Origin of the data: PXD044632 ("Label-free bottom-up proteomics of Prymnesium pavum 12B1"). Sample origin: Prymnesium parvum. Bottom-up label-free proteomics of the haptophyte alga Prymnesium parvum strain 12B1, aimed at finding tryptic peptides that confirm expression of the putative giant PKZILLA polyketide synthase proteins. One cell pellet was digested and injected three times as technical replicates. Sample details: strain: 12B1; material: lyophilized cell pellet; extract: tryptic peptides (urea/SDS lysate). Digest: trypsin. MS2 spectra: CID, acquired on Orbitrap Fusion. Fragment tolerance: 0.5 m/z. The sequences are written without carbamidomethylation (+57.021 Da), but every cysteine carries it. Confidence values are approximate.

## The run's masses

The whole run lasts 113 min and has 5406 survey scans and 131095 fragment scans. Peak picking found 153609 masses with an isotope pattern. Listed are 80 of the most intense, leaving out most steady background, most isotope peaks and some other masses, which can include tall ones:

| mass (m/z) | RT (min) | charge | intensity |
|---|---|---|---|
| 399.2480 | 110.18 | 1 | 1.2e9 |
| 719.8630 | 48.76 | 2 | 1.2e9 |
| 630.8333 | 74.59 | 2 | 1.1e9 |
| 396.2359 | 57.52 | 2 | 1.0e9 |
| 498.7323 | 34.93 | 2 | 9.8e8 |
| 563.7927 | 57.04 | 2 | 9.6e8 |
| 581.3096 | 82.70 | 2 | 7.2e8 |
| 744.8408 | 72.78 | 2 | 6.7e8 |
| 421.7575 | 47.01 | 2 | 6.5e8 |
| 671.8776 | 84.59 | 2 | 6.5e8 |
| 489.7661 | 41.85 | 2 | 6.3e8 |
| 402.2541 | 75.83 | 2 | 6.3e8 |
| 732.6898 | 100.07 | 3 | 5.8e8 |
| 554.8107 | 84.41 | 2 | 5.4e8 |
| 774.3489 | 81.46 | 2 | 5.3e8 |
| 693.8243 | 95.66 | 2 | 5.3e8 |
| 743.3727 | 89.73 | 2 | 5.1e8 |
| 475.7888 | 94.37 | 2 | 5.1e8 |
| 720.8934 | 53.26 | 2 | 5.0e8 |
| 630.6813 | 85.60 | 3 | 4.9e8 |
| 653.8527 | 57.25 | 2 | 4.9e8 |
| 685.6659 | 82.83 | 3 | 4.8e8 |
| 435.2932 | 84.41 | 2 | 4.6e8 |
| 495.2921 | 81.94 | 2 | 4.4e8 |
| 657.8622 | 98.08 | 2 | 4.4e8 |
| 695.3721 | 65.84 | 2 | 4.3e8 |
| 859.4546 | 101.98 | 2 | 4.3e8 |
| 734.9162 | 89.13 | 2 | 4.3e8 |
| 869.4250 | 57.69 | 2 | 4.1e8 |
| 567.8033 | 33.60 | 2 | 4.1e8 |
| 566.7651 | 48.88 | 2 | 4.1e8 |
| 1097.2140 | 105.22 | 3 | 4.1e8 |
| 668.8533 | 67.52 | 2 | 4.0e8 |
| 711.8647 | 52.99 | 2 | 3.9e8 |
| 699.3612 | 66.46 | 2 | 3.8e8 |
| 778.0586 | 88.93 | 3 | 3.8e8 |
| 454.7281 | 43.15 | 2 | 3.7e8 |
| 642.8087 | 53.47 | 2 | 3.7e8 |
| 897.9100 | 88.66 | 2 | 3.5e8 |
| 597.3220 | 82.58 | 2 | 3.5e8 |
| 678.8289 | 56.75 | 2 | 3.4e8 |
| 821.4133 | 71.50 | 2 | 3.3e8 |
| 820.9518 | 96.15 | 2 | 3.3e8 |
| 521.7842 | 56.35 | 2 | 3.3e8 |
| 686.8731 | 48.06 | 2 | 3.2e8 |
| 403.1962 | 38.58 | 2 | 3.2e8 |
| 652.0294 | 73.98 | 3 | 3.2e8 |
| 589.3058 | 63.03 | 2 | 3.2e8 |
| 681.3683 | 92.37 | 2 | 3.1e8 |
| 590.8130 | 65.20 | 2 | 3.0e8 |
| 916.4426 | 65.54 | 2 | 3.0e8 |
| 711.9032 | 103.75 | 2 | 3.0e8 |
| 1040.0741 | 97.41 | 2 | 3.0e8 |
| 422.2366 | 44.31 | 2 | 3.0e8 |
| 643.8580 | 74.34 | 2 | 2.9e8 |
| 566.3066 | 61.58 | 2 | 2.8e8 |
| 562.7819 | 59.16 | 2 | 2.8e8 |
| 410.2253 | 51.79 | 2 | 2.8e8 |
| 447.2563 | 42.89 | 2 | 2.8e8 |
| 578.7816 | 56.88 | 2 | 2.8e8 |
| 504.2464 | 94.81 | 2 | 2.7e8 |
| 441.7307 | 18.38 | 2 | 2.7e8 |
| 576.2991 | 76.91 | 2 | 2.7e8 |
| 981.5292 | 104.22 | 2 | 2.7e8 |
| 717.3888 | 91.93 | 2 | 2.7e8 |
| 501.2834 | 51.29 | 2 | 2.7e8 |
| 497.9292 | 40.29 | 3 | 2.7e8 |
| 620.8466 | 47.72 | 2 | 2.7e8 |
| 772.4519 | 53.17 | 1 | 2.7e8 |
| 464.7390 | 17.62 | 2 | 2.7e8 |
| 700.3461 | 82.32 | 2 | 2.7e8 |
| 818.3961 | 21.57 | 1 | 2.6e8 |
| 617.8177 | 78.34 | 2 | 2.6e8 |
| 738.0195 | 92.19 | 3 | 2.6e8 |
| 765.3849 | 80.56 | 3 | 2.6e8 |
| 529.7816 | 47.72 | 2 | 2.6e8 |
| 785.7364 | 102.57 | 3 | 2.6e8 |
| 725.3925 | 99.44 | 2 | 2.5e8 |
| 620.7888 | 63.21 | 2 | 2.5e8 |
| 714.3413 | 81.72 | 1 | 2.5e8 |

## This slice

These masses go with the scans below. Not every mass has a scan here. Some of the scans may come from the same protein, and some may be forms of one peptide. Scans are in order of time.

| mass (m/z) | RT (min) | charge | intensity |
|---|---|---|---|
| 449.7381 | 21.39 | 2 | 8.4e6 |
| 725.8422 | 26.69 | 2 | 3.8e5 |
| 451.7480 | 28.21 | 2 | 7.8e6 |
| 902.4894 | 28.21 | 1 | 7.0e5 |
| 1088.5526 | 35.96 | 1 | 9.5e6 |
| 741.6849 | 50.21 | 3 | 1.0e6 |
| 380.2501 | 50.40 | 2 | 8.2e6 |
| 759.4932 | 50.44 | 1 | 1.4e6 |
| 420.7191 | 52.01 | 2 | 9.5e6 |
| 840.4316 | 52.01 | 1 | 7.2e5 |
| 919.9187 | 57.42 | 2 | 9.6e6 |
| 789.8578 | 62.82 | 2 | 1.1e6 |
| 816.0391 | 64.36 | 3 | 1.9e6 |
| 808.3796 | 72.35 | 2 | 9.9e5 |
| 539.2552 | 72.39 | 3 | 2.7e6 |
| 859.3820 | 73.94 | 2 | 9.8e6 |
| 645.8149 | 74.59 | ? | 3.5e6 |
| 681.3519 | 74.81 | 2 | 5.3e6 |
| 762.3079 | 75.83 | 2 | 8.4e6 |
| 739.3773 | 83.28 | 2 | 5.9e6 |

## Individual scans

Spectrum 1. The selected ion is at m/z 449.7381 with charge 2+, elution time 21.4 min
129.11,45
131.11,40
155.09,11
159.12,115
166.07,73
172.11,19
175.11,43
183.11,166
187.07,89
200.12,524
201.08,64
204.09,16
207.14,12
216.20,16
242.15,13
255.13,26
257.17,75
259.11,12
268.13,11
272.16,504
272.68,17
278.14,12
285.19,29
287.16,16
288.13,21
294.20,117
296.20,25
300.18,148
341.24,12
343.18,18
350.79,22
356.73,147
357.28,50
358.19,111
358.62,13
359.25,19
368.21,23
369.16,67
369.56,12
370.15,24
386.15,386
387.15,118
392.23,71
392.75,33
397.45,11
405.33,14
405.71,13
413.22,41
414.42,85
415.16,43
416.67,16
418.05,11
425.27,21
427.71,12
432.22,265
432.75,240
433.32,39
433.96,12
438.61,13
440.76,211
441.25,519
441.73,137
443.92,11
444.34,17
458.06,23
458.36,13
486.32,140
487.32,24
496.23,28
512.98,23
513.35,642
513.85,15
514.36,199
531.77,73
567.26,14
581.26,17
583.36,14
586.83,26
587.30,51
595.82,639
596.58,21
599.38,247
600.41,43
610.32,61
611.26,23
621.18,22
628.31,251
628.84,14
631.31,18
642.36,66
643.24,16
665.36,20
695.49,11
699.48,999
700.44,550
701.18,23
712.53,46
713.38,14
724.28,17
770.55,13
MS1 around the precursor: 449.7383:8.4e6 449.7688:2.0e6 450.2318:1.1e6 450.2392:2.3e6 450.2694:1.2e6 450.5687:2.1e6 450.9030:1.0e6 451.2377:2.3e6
Candidate: AQGEPQLR
Estimated confidence: very strong, 99%
Peaks accounted for:
175.11: y1
183.11: b2-17
200.12: b2
257.17: b3
288.13: y2
358.19: a4
368.21: b4-18
369.16: b4-17
386.15: b4
387.15: b4 13C
414.42: y7^2+
440.76: prec-18^2+
496.23: y4-17
513.35: y4
642.36: y5
643.24: y5 13C
699.48: y6
700.44: y6 13C

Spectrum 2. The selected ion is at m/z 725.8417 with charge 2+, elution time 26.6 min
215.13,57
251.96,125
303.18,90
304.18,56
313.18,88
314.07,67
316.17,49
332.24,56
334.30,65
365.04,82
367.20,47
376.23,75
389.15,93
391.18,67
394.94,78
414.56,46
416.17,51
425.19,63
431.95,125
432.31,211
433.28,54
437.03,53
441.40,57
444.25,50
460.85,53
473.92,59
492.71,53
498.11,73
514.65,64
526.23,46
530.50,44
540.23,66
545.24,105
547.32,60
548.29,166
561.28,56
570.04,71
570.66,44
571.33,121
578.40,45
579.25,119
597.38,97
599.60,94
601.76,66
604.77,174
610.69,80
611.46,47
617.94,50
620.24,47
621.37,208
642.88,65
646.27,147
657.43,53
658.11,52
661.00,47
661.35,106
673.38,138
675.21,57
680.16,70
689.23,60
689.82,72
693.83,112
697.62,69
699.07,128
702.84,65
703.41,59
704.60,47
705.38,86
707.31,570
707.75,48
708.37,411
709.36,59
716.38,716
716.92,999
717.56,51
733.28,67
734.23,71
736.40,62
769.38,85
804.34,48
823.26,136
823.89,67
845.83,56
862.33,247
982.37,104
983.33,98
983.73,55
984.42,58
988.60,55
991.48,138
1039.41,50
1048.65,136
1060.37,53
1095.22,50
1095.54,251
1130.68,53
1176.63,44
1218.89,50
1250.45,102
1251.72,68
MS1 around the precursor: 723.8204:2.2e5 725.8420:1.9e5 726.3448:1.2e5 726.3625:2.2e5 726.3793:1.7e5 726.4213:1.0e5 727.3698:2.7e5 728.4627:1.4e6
Candidate: ELISNASDACDKK
Estimated confidence: strong, 95%
Peaks accounted for:
215.13: a2
425.19: b4-18
540.23: b5-17
548.29: y10^2+
604.77: y11^2+
621.37: y5
661.35: y12^2+
716.92: prec-18^2+
736.40: y6
823.26: y7
991.48: y9-17
1095.54: y10
1176.63: b11

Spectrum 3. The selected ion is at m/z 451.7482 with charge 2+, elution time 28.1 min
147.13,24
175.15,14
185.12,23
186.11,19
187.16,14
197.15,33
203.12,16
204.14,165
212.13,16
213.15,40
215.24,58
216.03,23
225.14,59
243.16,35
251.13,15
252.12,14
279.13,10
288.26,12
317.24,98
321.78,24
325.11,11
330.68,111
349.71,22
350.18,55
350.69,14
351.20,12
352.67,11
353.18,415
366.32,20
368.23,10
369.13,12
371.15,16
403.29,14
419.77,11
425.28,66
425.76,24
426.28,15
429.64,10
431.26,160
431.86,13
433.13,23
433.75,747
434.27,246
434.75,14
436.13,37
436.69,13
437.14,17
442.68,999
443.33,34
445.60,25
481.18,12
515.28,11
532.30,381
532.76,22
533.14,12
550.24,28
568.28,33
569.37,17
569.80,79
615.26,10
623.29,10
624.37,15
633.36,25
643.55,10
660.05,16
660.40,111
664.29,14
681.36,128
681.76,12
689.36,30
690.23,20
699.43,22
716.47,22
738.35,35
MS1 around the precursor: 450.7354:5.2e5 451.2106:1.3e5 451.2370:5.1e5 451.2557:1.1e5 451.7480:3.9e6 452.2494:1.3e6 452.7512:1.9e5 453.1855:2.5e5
Candidate: ELQTNLGK
Estimated confidence: very strong, 99%
Peaks accounted for:
147.13: y1
204.14: y2
215.24: a2
225.14: b2-18
243.16: b2
317.24: y3
330.68: y6^2+
353.18: b3-18
431.26: y4
442.68: prec-18^2+
532.30: y5
568.28: b5-18
569.37: b5-18 13C
660.40: y6
681.36: b6-18
699.43: b6
738.35: b7-18

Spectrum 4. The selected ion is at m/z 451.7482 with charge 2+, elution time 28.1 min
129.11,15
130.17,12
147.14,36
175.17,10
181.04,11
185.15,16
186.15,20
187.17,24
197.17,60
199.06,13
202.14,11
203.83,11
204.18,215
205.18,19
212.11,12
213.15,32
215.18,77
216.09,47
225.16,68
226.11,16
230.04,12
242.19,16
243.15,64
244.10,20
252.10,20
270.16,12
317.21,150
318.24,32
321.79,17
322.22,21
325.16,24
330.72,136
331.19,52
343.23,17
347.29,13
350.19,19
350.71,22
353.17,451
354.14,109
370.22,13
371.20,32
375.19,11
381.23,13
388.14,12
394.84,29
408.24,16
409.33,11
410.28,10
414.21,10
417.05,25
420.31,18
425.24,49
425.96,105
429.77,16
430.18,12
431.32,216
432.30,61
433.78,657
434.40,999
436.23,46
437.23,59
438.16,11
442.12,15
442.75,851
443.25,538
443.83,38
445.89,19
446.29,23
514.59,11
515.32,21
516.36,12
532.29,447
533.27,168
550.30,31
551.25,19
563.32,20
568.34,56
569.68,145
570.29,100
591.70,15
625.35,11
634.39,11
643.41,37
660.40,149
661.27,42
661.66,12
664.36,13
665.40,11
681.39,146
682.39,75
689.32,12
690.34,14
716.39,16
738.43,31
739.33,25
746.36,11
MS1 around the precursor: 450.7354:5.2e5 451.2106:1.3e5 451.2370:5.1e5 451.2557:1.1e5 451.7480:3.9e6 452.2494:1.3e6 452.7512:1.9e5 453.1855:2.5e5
The same precursor as scan 3 and at about the same time. Shared peaks include that scan's b2, y1, y2, y3, y4, y5, y6 and y6^2+.
Candidate: ELQTNLGK
Estimated confidence: very strong, 99%
Peaks accounted for:
147.14: y1
187.17: y2-17
204.18: y2
215.18: a2
225.16: b2-18
243.15: b2
317.21: y3
330.72: y6^2+
353.17: b3-18
371.20: b3
431.32: y4
432.30: y4 13C
442.75: prec-18^2+
515.32: y5-17
532.29: y5
533.27: y5 13C
568.34: b5-18
643.41: y6-17
660.40: y6
661.27: y6 13C
681.39: b6-18
738.43: b7-18

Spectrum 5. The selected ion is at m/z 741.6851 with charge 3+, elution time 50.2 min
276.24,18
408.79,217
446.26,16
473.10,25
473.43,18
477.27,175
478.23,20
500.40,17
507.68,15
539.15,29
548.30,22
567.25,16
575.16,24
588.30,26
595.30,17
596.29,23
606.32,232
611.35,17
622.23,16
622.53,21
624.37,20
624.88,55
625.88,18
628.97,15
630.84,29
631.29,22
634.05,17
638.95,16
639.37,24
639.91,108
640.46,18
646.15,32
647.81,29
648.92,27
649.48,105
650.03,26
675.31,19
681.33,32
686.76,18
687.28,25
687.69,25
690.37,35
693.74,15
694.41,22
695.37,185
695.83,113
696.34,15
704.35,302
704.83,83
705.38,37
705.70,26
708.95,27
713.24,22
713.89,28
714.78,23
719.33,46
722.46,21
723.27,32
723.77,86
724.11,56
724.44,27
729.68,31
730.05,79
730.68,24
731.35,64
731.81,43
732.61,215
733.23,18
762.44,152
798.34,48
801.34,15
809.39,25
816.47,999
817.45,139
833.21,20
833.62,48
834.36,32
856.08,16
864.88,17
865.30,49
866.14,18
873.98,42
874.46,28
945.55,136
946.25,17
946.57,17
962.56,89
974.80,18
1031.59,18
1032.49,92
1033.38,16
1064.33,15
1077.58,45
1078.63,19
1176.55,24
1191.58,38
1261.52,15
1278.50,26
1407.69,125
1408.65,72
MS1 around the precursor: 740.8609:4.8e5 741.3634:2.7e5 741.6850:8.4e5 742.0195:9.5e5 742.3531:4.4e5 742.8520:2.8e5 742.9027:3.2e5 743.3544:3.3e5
Candidate: AANKYTIAEDNSEPIEGSGTR
Estimated confidence: very strong, 99%
Peaks accounted for:
408.79: y8^2+
477.27: y5
478.23: y5 13C
548.30: b5
588.30: y6-18
596.29: b11^2+
606.32: y6
639.91: b12^2+
649.48: b6
695.37: b13-18^2+
704.35: b13^2+
719.33: y7
731.35: y14^2+
762.44: b7
809.39: b15^2+
816.47: y8
817.45: y8 13C
833.62: b8
873.98: b16^2+
945.55: y9
962.56: b9
1032.49: y10
1033.38: y10 13C
1077.58: b10
1078.63: b10 13C
1191.58: b11
1407.69: b13
1408.65: b13 13C

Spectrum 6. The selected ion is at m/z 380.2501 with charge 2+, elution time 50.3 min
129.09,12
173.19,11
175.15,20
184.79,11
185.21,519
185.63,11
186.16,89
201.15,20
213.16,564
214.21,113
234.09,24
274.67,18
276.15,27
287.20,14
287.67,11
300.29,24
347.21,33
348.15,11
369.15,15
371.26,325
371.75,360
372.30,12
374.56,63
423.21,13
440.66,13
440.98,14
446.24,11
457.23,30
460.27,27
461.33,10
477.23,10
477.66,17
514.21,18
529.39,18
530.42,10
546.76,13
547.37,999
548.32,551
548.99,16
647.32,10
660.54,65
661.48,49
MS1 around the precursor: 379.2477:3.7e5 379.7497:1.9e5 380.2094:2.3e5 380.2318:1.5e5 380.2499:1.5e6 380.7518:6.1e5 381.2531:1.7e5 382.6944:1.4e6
Candidate: VLSIISK
Estimated confidence: strong, 95%
Peaks accounted for:
185.21: a2
213.16: b2
234.09: y2
300.29: b3
347.21: y3
371.26: prec-18^2+
460.27: y4
461.33: y4 13C
547.37: y5
660.54: y6

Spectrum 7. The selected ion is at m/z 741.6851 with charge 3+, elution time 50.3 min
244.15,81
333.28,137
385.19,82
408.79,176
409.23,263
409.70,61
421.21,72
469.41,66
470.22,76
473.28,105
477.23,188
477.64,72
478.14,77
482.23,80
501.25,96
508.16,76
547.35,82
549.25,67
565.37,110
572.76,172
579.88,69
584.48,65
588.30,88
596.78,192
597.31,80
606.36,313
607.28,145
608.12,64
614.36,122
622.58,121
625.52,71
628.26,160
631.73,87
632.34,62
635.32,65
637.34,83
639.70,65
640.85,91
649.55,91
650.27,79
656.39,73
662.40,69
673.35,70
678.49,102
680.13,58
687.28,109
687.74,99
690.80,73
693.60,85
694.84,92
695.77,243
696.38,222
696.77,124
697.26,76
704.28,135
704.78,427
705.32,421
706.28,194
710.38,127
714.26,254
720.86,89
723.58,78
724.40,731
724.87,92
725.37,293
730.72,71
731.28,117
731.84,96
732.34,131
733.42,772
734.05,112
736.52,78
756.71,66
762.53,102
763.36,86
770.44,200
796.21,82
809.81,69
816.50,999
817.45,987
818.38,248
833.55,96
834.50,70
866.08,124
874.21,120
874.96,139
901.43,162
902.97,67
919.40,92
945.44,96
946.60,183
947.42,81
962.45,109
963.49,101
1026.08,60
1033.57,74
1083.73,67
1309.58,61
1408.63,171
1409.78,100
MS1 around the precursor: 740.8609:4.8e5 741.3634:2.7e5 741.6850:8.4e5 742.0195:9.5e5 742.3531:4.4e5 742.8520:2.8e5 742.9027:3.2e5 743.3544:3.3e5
The same precursor as scan 5 and at about the same time. Shared peaks include that scan's b11^2+, b13^2+, b16^2+, y5, y6, y8, y9 and y14^2+.
Candidate: AANKYTIAEDNSEPIEGSGTR
Estimated confidence: very strong, 99%
Peaks accounted for:
333.28: y3
385.19: b4
477.23: y5
596.78: b11^2+
606.36: y6
607.28: y6 13C
632.34: b6-17
649.55: b6
704.78: b13^2+
731.28: y14^2+
762.53: b7
816.50: y8
833.55: b8
874.21: b16^2+
945.44: y9
962.45: b9

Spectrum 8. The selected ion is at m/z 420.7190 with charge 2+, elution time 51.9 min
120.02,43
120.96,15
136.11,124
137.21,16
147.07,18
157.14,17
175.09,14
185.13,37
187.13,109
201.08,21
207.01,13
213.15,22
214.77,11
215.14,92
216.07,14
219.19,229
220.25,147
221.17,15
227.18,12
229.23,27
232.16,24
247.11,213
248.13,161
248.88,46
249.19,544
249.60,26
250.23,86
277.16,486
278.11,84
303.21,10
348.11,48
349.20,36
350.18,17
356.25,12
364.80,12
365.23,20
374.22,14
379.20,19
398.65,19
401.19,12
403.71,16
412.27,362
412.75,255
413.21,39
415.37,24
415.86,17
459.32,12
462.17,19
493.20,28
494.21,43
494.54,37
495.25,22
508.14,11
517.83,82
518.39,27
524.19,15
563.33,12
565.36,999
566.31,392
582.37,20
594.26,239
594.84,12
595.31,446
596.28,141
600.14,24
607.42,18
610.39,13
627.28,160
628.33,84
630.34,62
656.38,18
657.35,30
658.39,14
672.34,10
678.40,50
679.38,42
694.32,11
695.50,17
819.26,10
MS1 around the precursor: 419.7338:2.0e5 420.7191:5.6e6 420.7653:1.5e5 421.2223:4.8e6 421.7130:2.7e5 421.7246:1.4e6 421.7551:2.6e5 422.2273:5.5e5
Candidate: FVTNFGR
Estimated confidence: strong, 90%
Peaks accounted for:
215.14: y2-17
219.19: a2
229.23: b2-18
232.16: y2
247.11: b2
348.11: b3
493.20: y4
594.26: y5

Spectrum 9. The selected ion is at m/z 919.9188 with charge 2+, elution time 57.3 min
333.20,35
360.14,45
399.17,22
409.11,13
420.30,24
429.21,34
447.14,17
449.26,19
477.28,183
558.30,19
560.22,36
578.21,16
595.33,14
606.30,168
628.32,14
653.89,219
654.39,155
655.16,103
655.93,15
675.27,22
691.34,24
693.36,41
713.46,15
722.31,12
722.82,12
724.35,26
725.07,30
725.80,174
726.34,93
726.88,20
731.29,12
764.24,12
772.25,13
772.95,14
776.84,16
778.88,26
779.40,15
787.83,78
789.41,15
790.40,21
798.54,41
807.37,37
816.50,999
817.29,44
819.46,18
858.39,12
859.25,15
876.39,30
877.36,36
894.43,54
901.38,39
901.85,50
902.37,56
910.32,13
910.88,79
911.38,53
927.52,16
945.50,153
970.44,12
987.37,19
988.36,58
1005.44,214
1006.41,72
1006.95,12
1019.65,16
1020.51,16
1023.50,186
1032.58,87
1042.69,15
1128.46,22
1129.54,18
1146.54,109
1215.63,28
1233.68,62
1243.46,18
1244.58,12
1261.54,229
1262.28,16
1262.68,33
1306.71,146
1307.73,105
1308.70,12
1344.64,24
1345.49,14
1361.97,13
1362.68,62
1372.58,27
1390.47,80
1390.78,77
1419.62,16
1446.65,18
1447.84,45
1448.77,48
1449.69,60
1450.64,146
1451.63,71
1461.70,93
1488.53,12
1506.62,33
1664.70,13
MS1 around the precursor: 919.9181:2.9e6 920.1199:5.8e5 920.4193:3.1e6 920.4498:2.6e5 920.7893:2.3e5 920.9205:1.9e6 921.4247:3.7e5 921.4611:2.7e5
Compared with scan 5, the neutral mass is about 384.21 Da lighter. Recurring here: that scan's y5, y6, y8, y9 and y10. Moved by the same mass: that scan's b10 to 693.36 (b6 here), b11 to 807.37 (b7 here), b13 to 1023.50 (b9 here).
Candidate: YTIAEDNSEPIEGSGTR
Estimated confidence: very strong, 99%
Peaks accounted for:
333.20: y3
360.14: b3-18
420.30: y4
477.28: y5
560.22: b5-18
606.30: y6
675.27: b6-18
693.36: b6
778.88: y15-18^2+
787.83: y15^2+
790.40: b7-17
798.54: y8-18
807.37: b7
816.50: y8
876.39: b8-18
877.36: b8-17
894.43: b8
910.88: prec-18^2+
945.50: y9
1005.44: b9-18
1023.50: b9
1032.58: y10
1146.54: y11
1215.63: b11-18
1233.68: b11
1261.54: y12
1344.64: b12-18
1345.49: b12-18 13C
1362.68: b12
1372.58: y13-18
1390.47: y13
1461.70: y14
1506.62: b14

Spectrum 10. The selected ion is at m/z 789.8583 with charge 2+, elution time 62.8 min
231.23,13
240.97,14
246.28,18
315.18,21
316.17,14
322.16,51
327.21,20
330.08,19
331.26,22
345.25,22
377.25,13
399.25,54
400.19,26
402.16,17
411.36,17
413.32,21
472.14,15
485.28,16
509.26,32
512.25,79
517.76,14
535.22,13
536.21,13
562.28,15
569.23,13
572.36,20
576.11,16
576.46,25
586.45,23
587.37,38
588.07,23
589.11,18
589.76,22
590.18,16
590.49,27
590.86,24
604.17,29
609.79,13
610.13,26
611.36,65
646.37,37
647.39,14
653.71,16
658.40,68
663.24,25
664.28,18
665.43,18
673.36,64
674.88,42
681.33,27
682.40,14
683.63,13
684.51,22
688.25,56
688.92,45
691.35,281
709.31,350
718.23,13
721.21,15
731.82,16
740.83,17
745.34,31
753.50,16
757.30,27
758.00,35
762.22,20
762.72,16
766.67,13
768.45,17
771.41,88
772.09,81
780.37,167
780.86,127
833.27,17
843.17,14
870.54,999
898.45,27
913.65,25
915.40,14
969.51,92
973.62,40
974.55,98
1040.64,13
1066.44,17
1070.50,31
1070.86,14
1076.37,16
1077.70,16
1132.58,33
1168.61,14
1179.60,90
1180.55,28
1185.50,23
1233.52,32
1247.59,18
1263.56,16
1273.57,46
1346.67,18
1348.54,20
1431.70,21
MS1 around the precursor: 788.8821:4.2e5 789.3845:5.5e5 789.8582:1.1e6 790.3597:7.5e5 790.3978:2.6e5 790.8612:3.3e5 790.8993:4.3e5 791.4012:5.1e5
Candidate: TEYDTVPDPDAEVK
Estimated confidence: very strong, 99%
Peaks accounted for:
509.26: b4
610.13: b5
658.40: y6
674.88: y12^2+
681.33: a6
691.35: b6-18
709.31: b6
780.37: prec-18^2+
870.54: y8
969.51: y9
1070.50: y10
1185.50: y11
1348.54: y12

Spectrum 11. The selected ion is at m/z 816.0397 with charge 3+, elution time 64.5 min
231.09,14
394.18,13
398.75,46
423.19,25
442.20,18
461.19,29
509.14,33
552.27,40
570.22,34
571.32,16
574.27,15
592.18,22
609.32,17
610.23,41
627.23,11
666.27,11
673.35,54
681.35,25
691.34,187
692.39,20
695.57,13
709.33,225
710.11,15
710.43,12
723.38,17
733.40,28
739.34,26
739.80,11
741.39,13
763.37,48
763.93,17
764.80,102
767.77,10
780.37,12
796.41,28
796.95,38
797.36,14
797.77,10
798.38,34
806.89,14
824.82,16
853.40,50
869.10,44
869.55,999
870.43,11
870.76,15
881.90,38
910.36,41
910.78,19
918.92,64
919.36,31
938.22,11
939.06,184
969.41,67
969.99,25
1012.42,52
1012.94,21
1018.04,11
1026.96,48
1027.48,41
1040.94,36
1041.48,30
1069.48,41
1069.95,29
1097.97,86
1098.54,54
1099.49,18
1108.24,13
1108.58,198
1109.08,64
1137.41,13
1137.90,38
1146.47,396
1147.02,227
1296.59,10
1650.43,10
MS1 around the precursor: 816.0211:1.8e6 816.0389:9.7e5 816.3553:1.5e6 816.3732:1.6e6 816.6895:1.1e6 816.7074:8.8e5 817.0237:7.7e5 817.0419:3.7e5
Against scan 10, this peptide measures about 867.40 Da heavier. Recurring here: scan 10's b4, b5 and b6. Shifted by that mass, divided by the ion's charge: that scan's y12^2+ to 1108.58 (y20^2+ here).
Candidate: TEYDTVPDPDAEVKEGEEPPTK
Estimated confidence: very strong, 99%
Peaks accounted for:
509.14: b4
592.18: b5-18
610.23: b5
681.35: a6
691.34: b6-18
692.39: b6-18 13C
709.33: b6
763.37: y14^2+
869.55: y16^2+
918.92: y17^2+
969.41: y18^2+
1026.96: y19^2+
1108.58: y20^2+

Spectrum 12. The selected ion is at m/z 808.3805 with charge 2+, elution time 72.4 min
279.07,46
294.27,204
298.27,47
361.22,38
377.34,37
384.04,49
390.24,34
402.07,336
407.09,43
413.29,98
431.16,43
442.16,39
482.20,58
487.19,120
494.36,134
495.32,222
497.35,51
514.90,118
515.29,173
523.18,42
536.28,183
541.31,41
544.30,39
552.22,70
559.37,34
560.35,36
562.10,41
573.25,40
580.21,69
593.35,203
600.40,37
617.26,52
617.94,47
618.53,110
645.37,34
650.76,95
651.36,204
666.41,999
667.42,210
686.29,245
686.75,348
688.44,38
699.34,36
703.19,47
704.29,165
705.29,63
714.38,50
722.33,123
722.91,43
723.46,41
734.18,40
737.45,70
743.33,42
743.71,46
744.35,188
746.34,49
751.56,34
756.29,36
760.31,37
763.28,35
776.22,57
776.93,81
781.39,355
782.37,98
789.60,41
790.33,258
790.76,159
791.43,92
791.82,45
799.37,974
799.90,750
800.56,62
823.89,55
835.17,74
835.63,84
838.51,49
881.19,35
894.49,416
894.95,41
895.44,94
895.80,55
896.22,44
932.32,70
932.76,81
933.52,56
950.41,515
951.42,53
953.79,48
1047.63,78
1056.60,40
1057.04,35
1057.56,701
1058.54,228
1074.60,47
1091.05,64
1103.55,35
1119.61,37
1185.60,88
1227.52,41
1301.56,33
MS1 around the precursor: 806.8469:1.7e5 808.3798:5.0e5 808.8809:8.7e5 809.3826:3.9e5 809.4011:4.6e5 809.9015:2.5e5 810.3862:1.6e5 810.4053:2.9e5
Candidate: EDADKYLDNYTIR
Estimated confidence: very strong, 99%
Peaks accounted for:
413.29: b4-18
431.16: b4
541.31: b5-18
559.37: b5
593.35: y9^2+
650.76: y10^2+
666.41: y5
667.42: y5 13C
686.75: y11^2+
704.29: b6-18
722.33: b6
744.35: y12^2+
781.39: y6
782.37: y6 13C
799.37: prec-18^2+
894.49: y7
932.32: b8-18
950.41: b8
951.42: b8 13C
1057.56: y8
1058.54: y8 13C
1185.60: y9
1227.52: b10

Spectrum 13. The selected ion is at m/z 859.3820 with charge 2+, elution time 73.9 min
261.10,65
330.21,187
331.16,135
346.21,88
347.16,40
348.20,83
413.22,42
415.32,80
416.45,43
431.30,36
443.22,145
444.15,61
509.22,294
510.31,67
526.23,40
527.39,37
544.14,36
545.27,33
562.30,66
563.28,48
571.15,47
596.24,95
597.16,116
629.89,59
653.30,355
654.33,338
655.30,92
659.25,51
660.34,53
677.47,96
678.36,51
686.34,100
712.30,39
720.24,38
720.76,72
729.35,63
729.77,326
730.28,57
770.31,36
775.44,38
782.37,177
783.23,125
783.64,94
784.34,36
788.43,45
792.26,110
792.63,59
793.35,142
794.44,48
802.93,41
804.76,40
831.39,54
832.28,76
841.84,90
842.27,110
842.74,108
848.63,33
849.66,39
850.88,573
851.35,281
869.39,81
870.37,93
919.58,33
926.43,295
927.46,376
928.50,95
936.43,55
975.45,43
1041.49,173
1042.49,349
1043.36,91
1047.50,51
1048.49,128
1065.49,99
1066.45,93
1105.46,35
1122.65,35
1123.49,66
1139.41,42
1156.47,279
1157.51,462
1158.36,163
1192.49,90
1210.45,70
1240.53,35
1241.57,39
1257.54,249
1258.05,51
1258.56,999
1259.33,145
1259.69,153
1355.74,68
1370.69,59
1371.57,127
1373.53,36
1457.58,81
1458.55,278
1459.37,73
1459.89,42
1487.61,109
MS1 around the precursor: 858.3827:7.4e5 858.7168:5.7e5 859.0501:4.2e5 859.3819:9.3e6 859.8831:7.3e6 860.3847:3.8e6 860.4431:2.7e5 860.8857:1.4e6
Candidate: FLSITDDGSEGSYNGR
Estimated confidence: very strong, 99%
Peaks accounted for:
261.10: b2
330.21: b3-18
346.21: y3
348.20: b3
443.22: b4-18
509.22: y4
510.31: y4 13C
562.30: b5
596.24: y5
653.30: y6
677.47: b6
678.36: b6 13C
729.77: y14^2+
782.37: y7
792.26: b7
831.39: b8-18
850.88: prec-18^2+
869.39: y8
926.43: y9
936.43: b9
1041.49: y10
1047.50: b10-18
1065.49: b10
1122.65: b11
1139.41: y11-17
1156.47: y11
1240.53: y12-17
1257.54: y12
1370.69: y13
1457.58: y14

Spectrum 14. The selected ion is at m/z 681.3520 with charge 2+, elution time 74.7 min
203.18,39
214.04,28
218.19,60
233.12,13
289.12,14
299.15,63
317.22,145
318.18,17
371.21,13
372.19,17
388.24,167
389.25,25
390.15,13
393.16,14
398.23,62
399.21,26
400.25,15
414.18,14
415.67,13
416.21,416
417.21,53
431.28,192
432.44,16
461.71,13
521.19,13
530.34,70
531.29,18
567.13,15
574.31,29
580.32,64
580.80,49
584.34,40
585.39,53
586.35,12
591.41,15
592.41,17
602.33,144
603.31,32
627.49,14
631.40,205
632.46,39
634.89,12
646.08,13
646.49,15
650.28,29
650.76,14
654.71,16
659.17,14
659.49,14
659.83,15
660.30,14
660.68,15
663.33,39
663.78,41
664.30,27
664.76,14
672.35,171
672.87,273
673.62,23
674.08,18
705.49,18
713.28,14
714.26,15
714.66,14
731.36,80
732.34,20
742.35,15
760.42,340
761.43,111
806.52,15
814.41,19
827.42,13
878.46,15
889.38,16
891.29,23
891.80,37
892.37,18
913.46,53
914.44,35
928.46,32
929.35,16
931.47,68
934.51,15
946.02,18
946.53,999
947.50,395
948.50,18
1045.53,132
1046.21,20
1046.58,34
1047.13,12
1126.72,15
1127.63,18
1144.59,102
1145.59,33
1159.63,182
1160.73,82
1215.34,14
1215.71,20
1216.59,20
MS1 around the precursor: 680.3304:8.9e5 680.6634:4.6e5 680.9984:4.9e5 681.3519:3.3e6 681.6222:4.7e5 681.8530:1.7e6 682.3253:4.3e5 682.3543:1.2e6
Candidate: TTNVWETVNVAK
Estimated confidence: very strong, 99%
Peaks accounted for:
203.18: b2
218.19: y2
299.15: b3-18
317.22: y3 or b3
388.24: a4
398.23: b4-18
416.21: b4
417.21: b4 13C
431.28: y4
432.44: y4 13C
530.34: y5
531.29: y5 13C
574.31: a5
580.32: y10^2+
584.34: b5-18
585.39: b5-17
586.35: b5-17 13C
602.33: b5
603.31: b5 13C
631.40: y6
632.46: y6 13C
672.35: prec-18^2+
731.36: b6
732.34: b6 13C
760.42: y7
761.43: y7 13C
913.46: b8-18
928.46: y8-18
929.35: y8-18 13C
931.47: b8
946.53: y8
947.50: y8 13C
1045.53: b9 or y9
1144.59: b10
1145.59: b10 13C
1159.63: y10
1160.73: y10 13C
1215.71: b11

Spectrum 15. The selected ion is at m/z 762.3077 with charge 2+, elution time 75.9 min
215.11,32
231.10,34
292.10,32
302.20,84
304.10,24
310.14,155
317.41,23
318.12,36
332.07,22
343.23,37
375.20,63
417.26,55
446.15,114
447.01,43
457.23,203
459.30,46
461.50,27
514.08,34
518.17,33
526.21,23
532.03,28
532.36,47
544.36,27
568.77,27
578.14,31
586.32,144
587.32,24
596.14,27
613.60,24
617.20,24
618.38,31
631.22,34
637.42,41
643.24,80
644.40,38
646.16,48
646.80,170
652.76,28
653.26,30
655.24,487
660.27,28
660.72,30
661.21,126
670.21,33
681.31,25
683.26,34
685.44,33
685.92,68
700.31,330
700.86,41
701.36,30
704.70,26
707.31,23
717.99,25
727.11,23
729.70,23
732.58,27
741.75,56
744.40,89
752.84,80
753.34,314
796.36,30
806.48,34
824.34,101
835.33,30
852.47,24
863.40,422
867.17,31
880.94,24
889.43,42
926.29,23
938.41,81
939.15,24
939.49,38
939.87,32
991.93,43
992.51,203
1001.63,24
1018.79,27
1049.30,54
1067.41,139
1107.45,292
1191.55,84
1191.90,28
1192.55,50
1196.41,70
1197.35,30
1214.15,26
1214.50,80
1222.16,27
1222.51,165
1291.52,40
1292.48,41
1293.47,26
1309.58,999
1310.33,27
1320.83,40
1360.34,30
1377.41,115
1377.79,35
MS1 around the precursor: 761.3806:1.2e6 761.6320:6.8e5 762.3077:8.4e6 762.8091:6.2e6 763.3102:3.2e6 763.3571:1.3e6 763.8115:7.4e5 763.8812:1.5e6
Candidate: DVSDDEYNEFYK
Estimated confidence: very strong, 99%
Peaks accounted for:
215.11: b2
302.20: b3
310.14: y2
417.26: b4
457.23: y3
586.32: y4
587.32: y4 13C
643.24: b6-18
644.40: b6-18 13C
655.24: y10^2+
661.21: b6
700.31: y5
753.34: prec-18^2+
796.36: a7
824.34: b7
863.40: y6
938.41: b8
992.51: y7
1049.30: b9-18
1067.41: b9
1107.45: y8
1196.41: b10-18
1214.50: b10
1222.51: y9
1291.52: y10-18
1292.48: y10-17
1293.47: y10-17 13C
1309.58: y10
1377.41: b11

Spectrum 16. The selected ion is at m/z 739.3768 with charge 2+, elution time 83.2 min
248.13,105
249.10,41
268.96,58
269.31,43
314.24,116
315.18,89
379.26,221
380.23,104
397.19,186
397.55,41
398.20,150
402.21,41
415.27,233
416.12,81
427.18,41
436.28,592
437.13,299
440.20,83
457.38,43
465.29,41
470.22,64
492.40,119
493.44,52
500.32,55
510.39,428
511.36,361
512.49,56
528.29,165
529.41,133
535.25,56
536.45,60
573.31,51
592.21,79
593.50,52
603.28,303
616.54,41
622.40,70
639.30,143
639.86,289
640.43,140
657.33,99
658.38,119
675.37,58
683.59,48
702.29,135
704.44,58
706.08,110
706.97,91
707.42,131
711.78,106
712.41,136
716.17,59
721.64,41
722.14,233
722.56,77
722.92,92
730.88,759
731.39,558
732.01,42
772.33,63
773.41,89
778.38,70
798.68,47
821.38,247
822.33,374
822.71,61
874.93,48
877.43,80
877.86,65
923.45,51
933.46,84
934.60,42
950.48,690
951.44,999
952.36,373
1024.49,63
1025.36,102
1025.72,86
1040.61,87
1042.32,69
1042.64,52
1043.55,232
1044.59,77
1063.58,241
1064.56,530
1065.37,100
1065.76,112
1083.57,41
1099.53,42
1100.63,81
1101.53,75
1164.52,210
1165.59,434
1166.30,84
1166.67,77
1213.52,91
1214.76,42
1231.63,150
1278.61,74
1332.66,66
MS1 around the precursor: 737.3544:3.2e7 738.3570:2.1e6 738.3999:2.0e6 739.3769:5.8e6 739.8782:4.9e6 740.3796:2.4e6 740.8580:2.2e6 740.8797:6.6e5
Candidate: SLLTIEDNGVGMTK
Estimated confidence: very strong, 99%
Peaks accounted for:
248.13: y2
314.24: b3
379.26: y3
397.19: b4-18
415.27: b4
416.12: b4 13C
436.28: y4
500.32: a5
510.39: b5-18
528.29: b5
535.25: y5
592.21: y6
639.30: y12^2+ or b6-18
657.33: b6
772.33: b7
821.38: y8
933.46: y9-17
934.60: y9-17 13C
950.48: y9
1024.49: b10-18
1042.64: b10
1063.58: y10
1099.53: b11
1164.52: y11
1213.52: b12-17

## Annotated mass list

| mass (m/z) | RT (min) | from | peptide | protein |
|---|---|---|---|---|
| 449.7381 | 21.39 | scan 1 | AQGEPQLR | Histidine kinase/HSP90-like ATPase domain-containing protein (A0AB34JB56) |
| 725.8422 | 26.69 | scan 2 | ELISNASDACDKK | Histidine kinase/HSP90-like ATPase domain-containing protein (A0AB34JB56) |
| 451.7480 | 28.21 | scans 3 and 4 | ELQTNLGK | Histidine kinase/HSP90-like ATPase domain-containing protein (A0AB34JB56) |
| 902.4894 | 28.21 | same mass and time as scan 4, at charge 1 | ELQTNLGK | Histidine kinase/HSP90-like ATPase domain-containing protein (A0AB34JB56) |
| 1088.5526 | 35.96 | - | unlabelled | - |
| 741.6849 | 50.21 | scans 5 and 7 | AANKYTIAEDNSEPIEGSGTR | Histidine kinase/HSP90-like ATPase domain-containing protein (A0AB34JB56) |
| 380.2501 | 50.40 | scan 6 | VLSIISK | Histidine kinase/HSP90-like ATPase domain-containing protein (A0AB34JB56) |
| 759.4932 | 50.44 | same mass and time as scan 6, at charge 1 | VLSIISK | Histidine kinase/HSP90-like ATPase domain-containing protein (A0AB34JB56) |
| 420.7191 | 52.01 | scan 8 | FVTNFGR | Histidine kinase/HSP90-like ATPase domain-containing protein (A0AB34JB56) |
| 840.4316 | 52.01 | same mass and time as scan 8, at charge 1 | FVTNFGR | Histidine kinase/HSP90-like ATPase domain-containing protein (A0AB34JB56) |
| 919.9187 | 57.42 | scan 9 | YTIAEDNSEPIEGSGTR | Histidine kinase/HSP90-like ATPase domain-containing protein (A0AB34JB56) |
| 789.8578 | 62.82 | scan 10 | TEYDTVPDPDAEVK | Histidine kinase/HSP90-like ATPase domain-containing protein (A0AB34JB56) |
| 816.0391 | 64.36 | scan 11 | TEYDTVPDPDAEVKEGEEPPTK | Histidine kinase/HSP90-like ATPase domain-containing protein (A0AB34JB56) |
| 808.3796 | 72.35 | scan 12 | EDADKYLDNYTIR | Histidine kinase/HSP90-like ATPase domain-containing protein (A0AB34JB56) |
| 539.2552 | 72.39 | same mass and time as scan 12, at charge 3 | EDADKYLDNYTIR | Histidine kinase/HSP90-like ATPase domain-containing protein (A0AB34JB56) |
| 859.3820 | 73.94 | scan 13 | FLSITDDGSEGSYNGR | Histidine kinase/HSP90-like ATPase domain-containing protein (A0AB34JB56) |
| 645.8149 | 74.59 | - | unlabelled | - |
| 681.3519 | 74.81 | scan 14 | TTNVWETVNVAK | Histidine kinase/HSP90-like ATPase domain-containing protein (A0AB34JB56) |
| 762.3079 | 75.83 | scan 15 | DVSDDEYNEFYK | Histidine kinase/HSP90-like ATPase domain-containing protein (A0AB34JB56) |
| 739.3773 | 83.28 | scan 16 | SLLTIEDNGVGMTK | Histidine kinase/HSP90-like ATPase domain-containing protein (A0AB34JB56) |

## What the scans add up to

- Scans 1, 2, 3, 4, 5, 6, 7, 8, 9, 10, 11, 12, 13, 14, 15 and 16: 14 peptides of Histidine kinase/HSP90-like ATPase domain-containing protein (AB1Y20_002618, A0AB34JB56). These scans cover residues 133-145, 147-162, 172-185, 187-194, 240-247, 252-272, 279-291, 312-333, 338-349, 358-369, 466-472 and 495-501 of its 814 residues.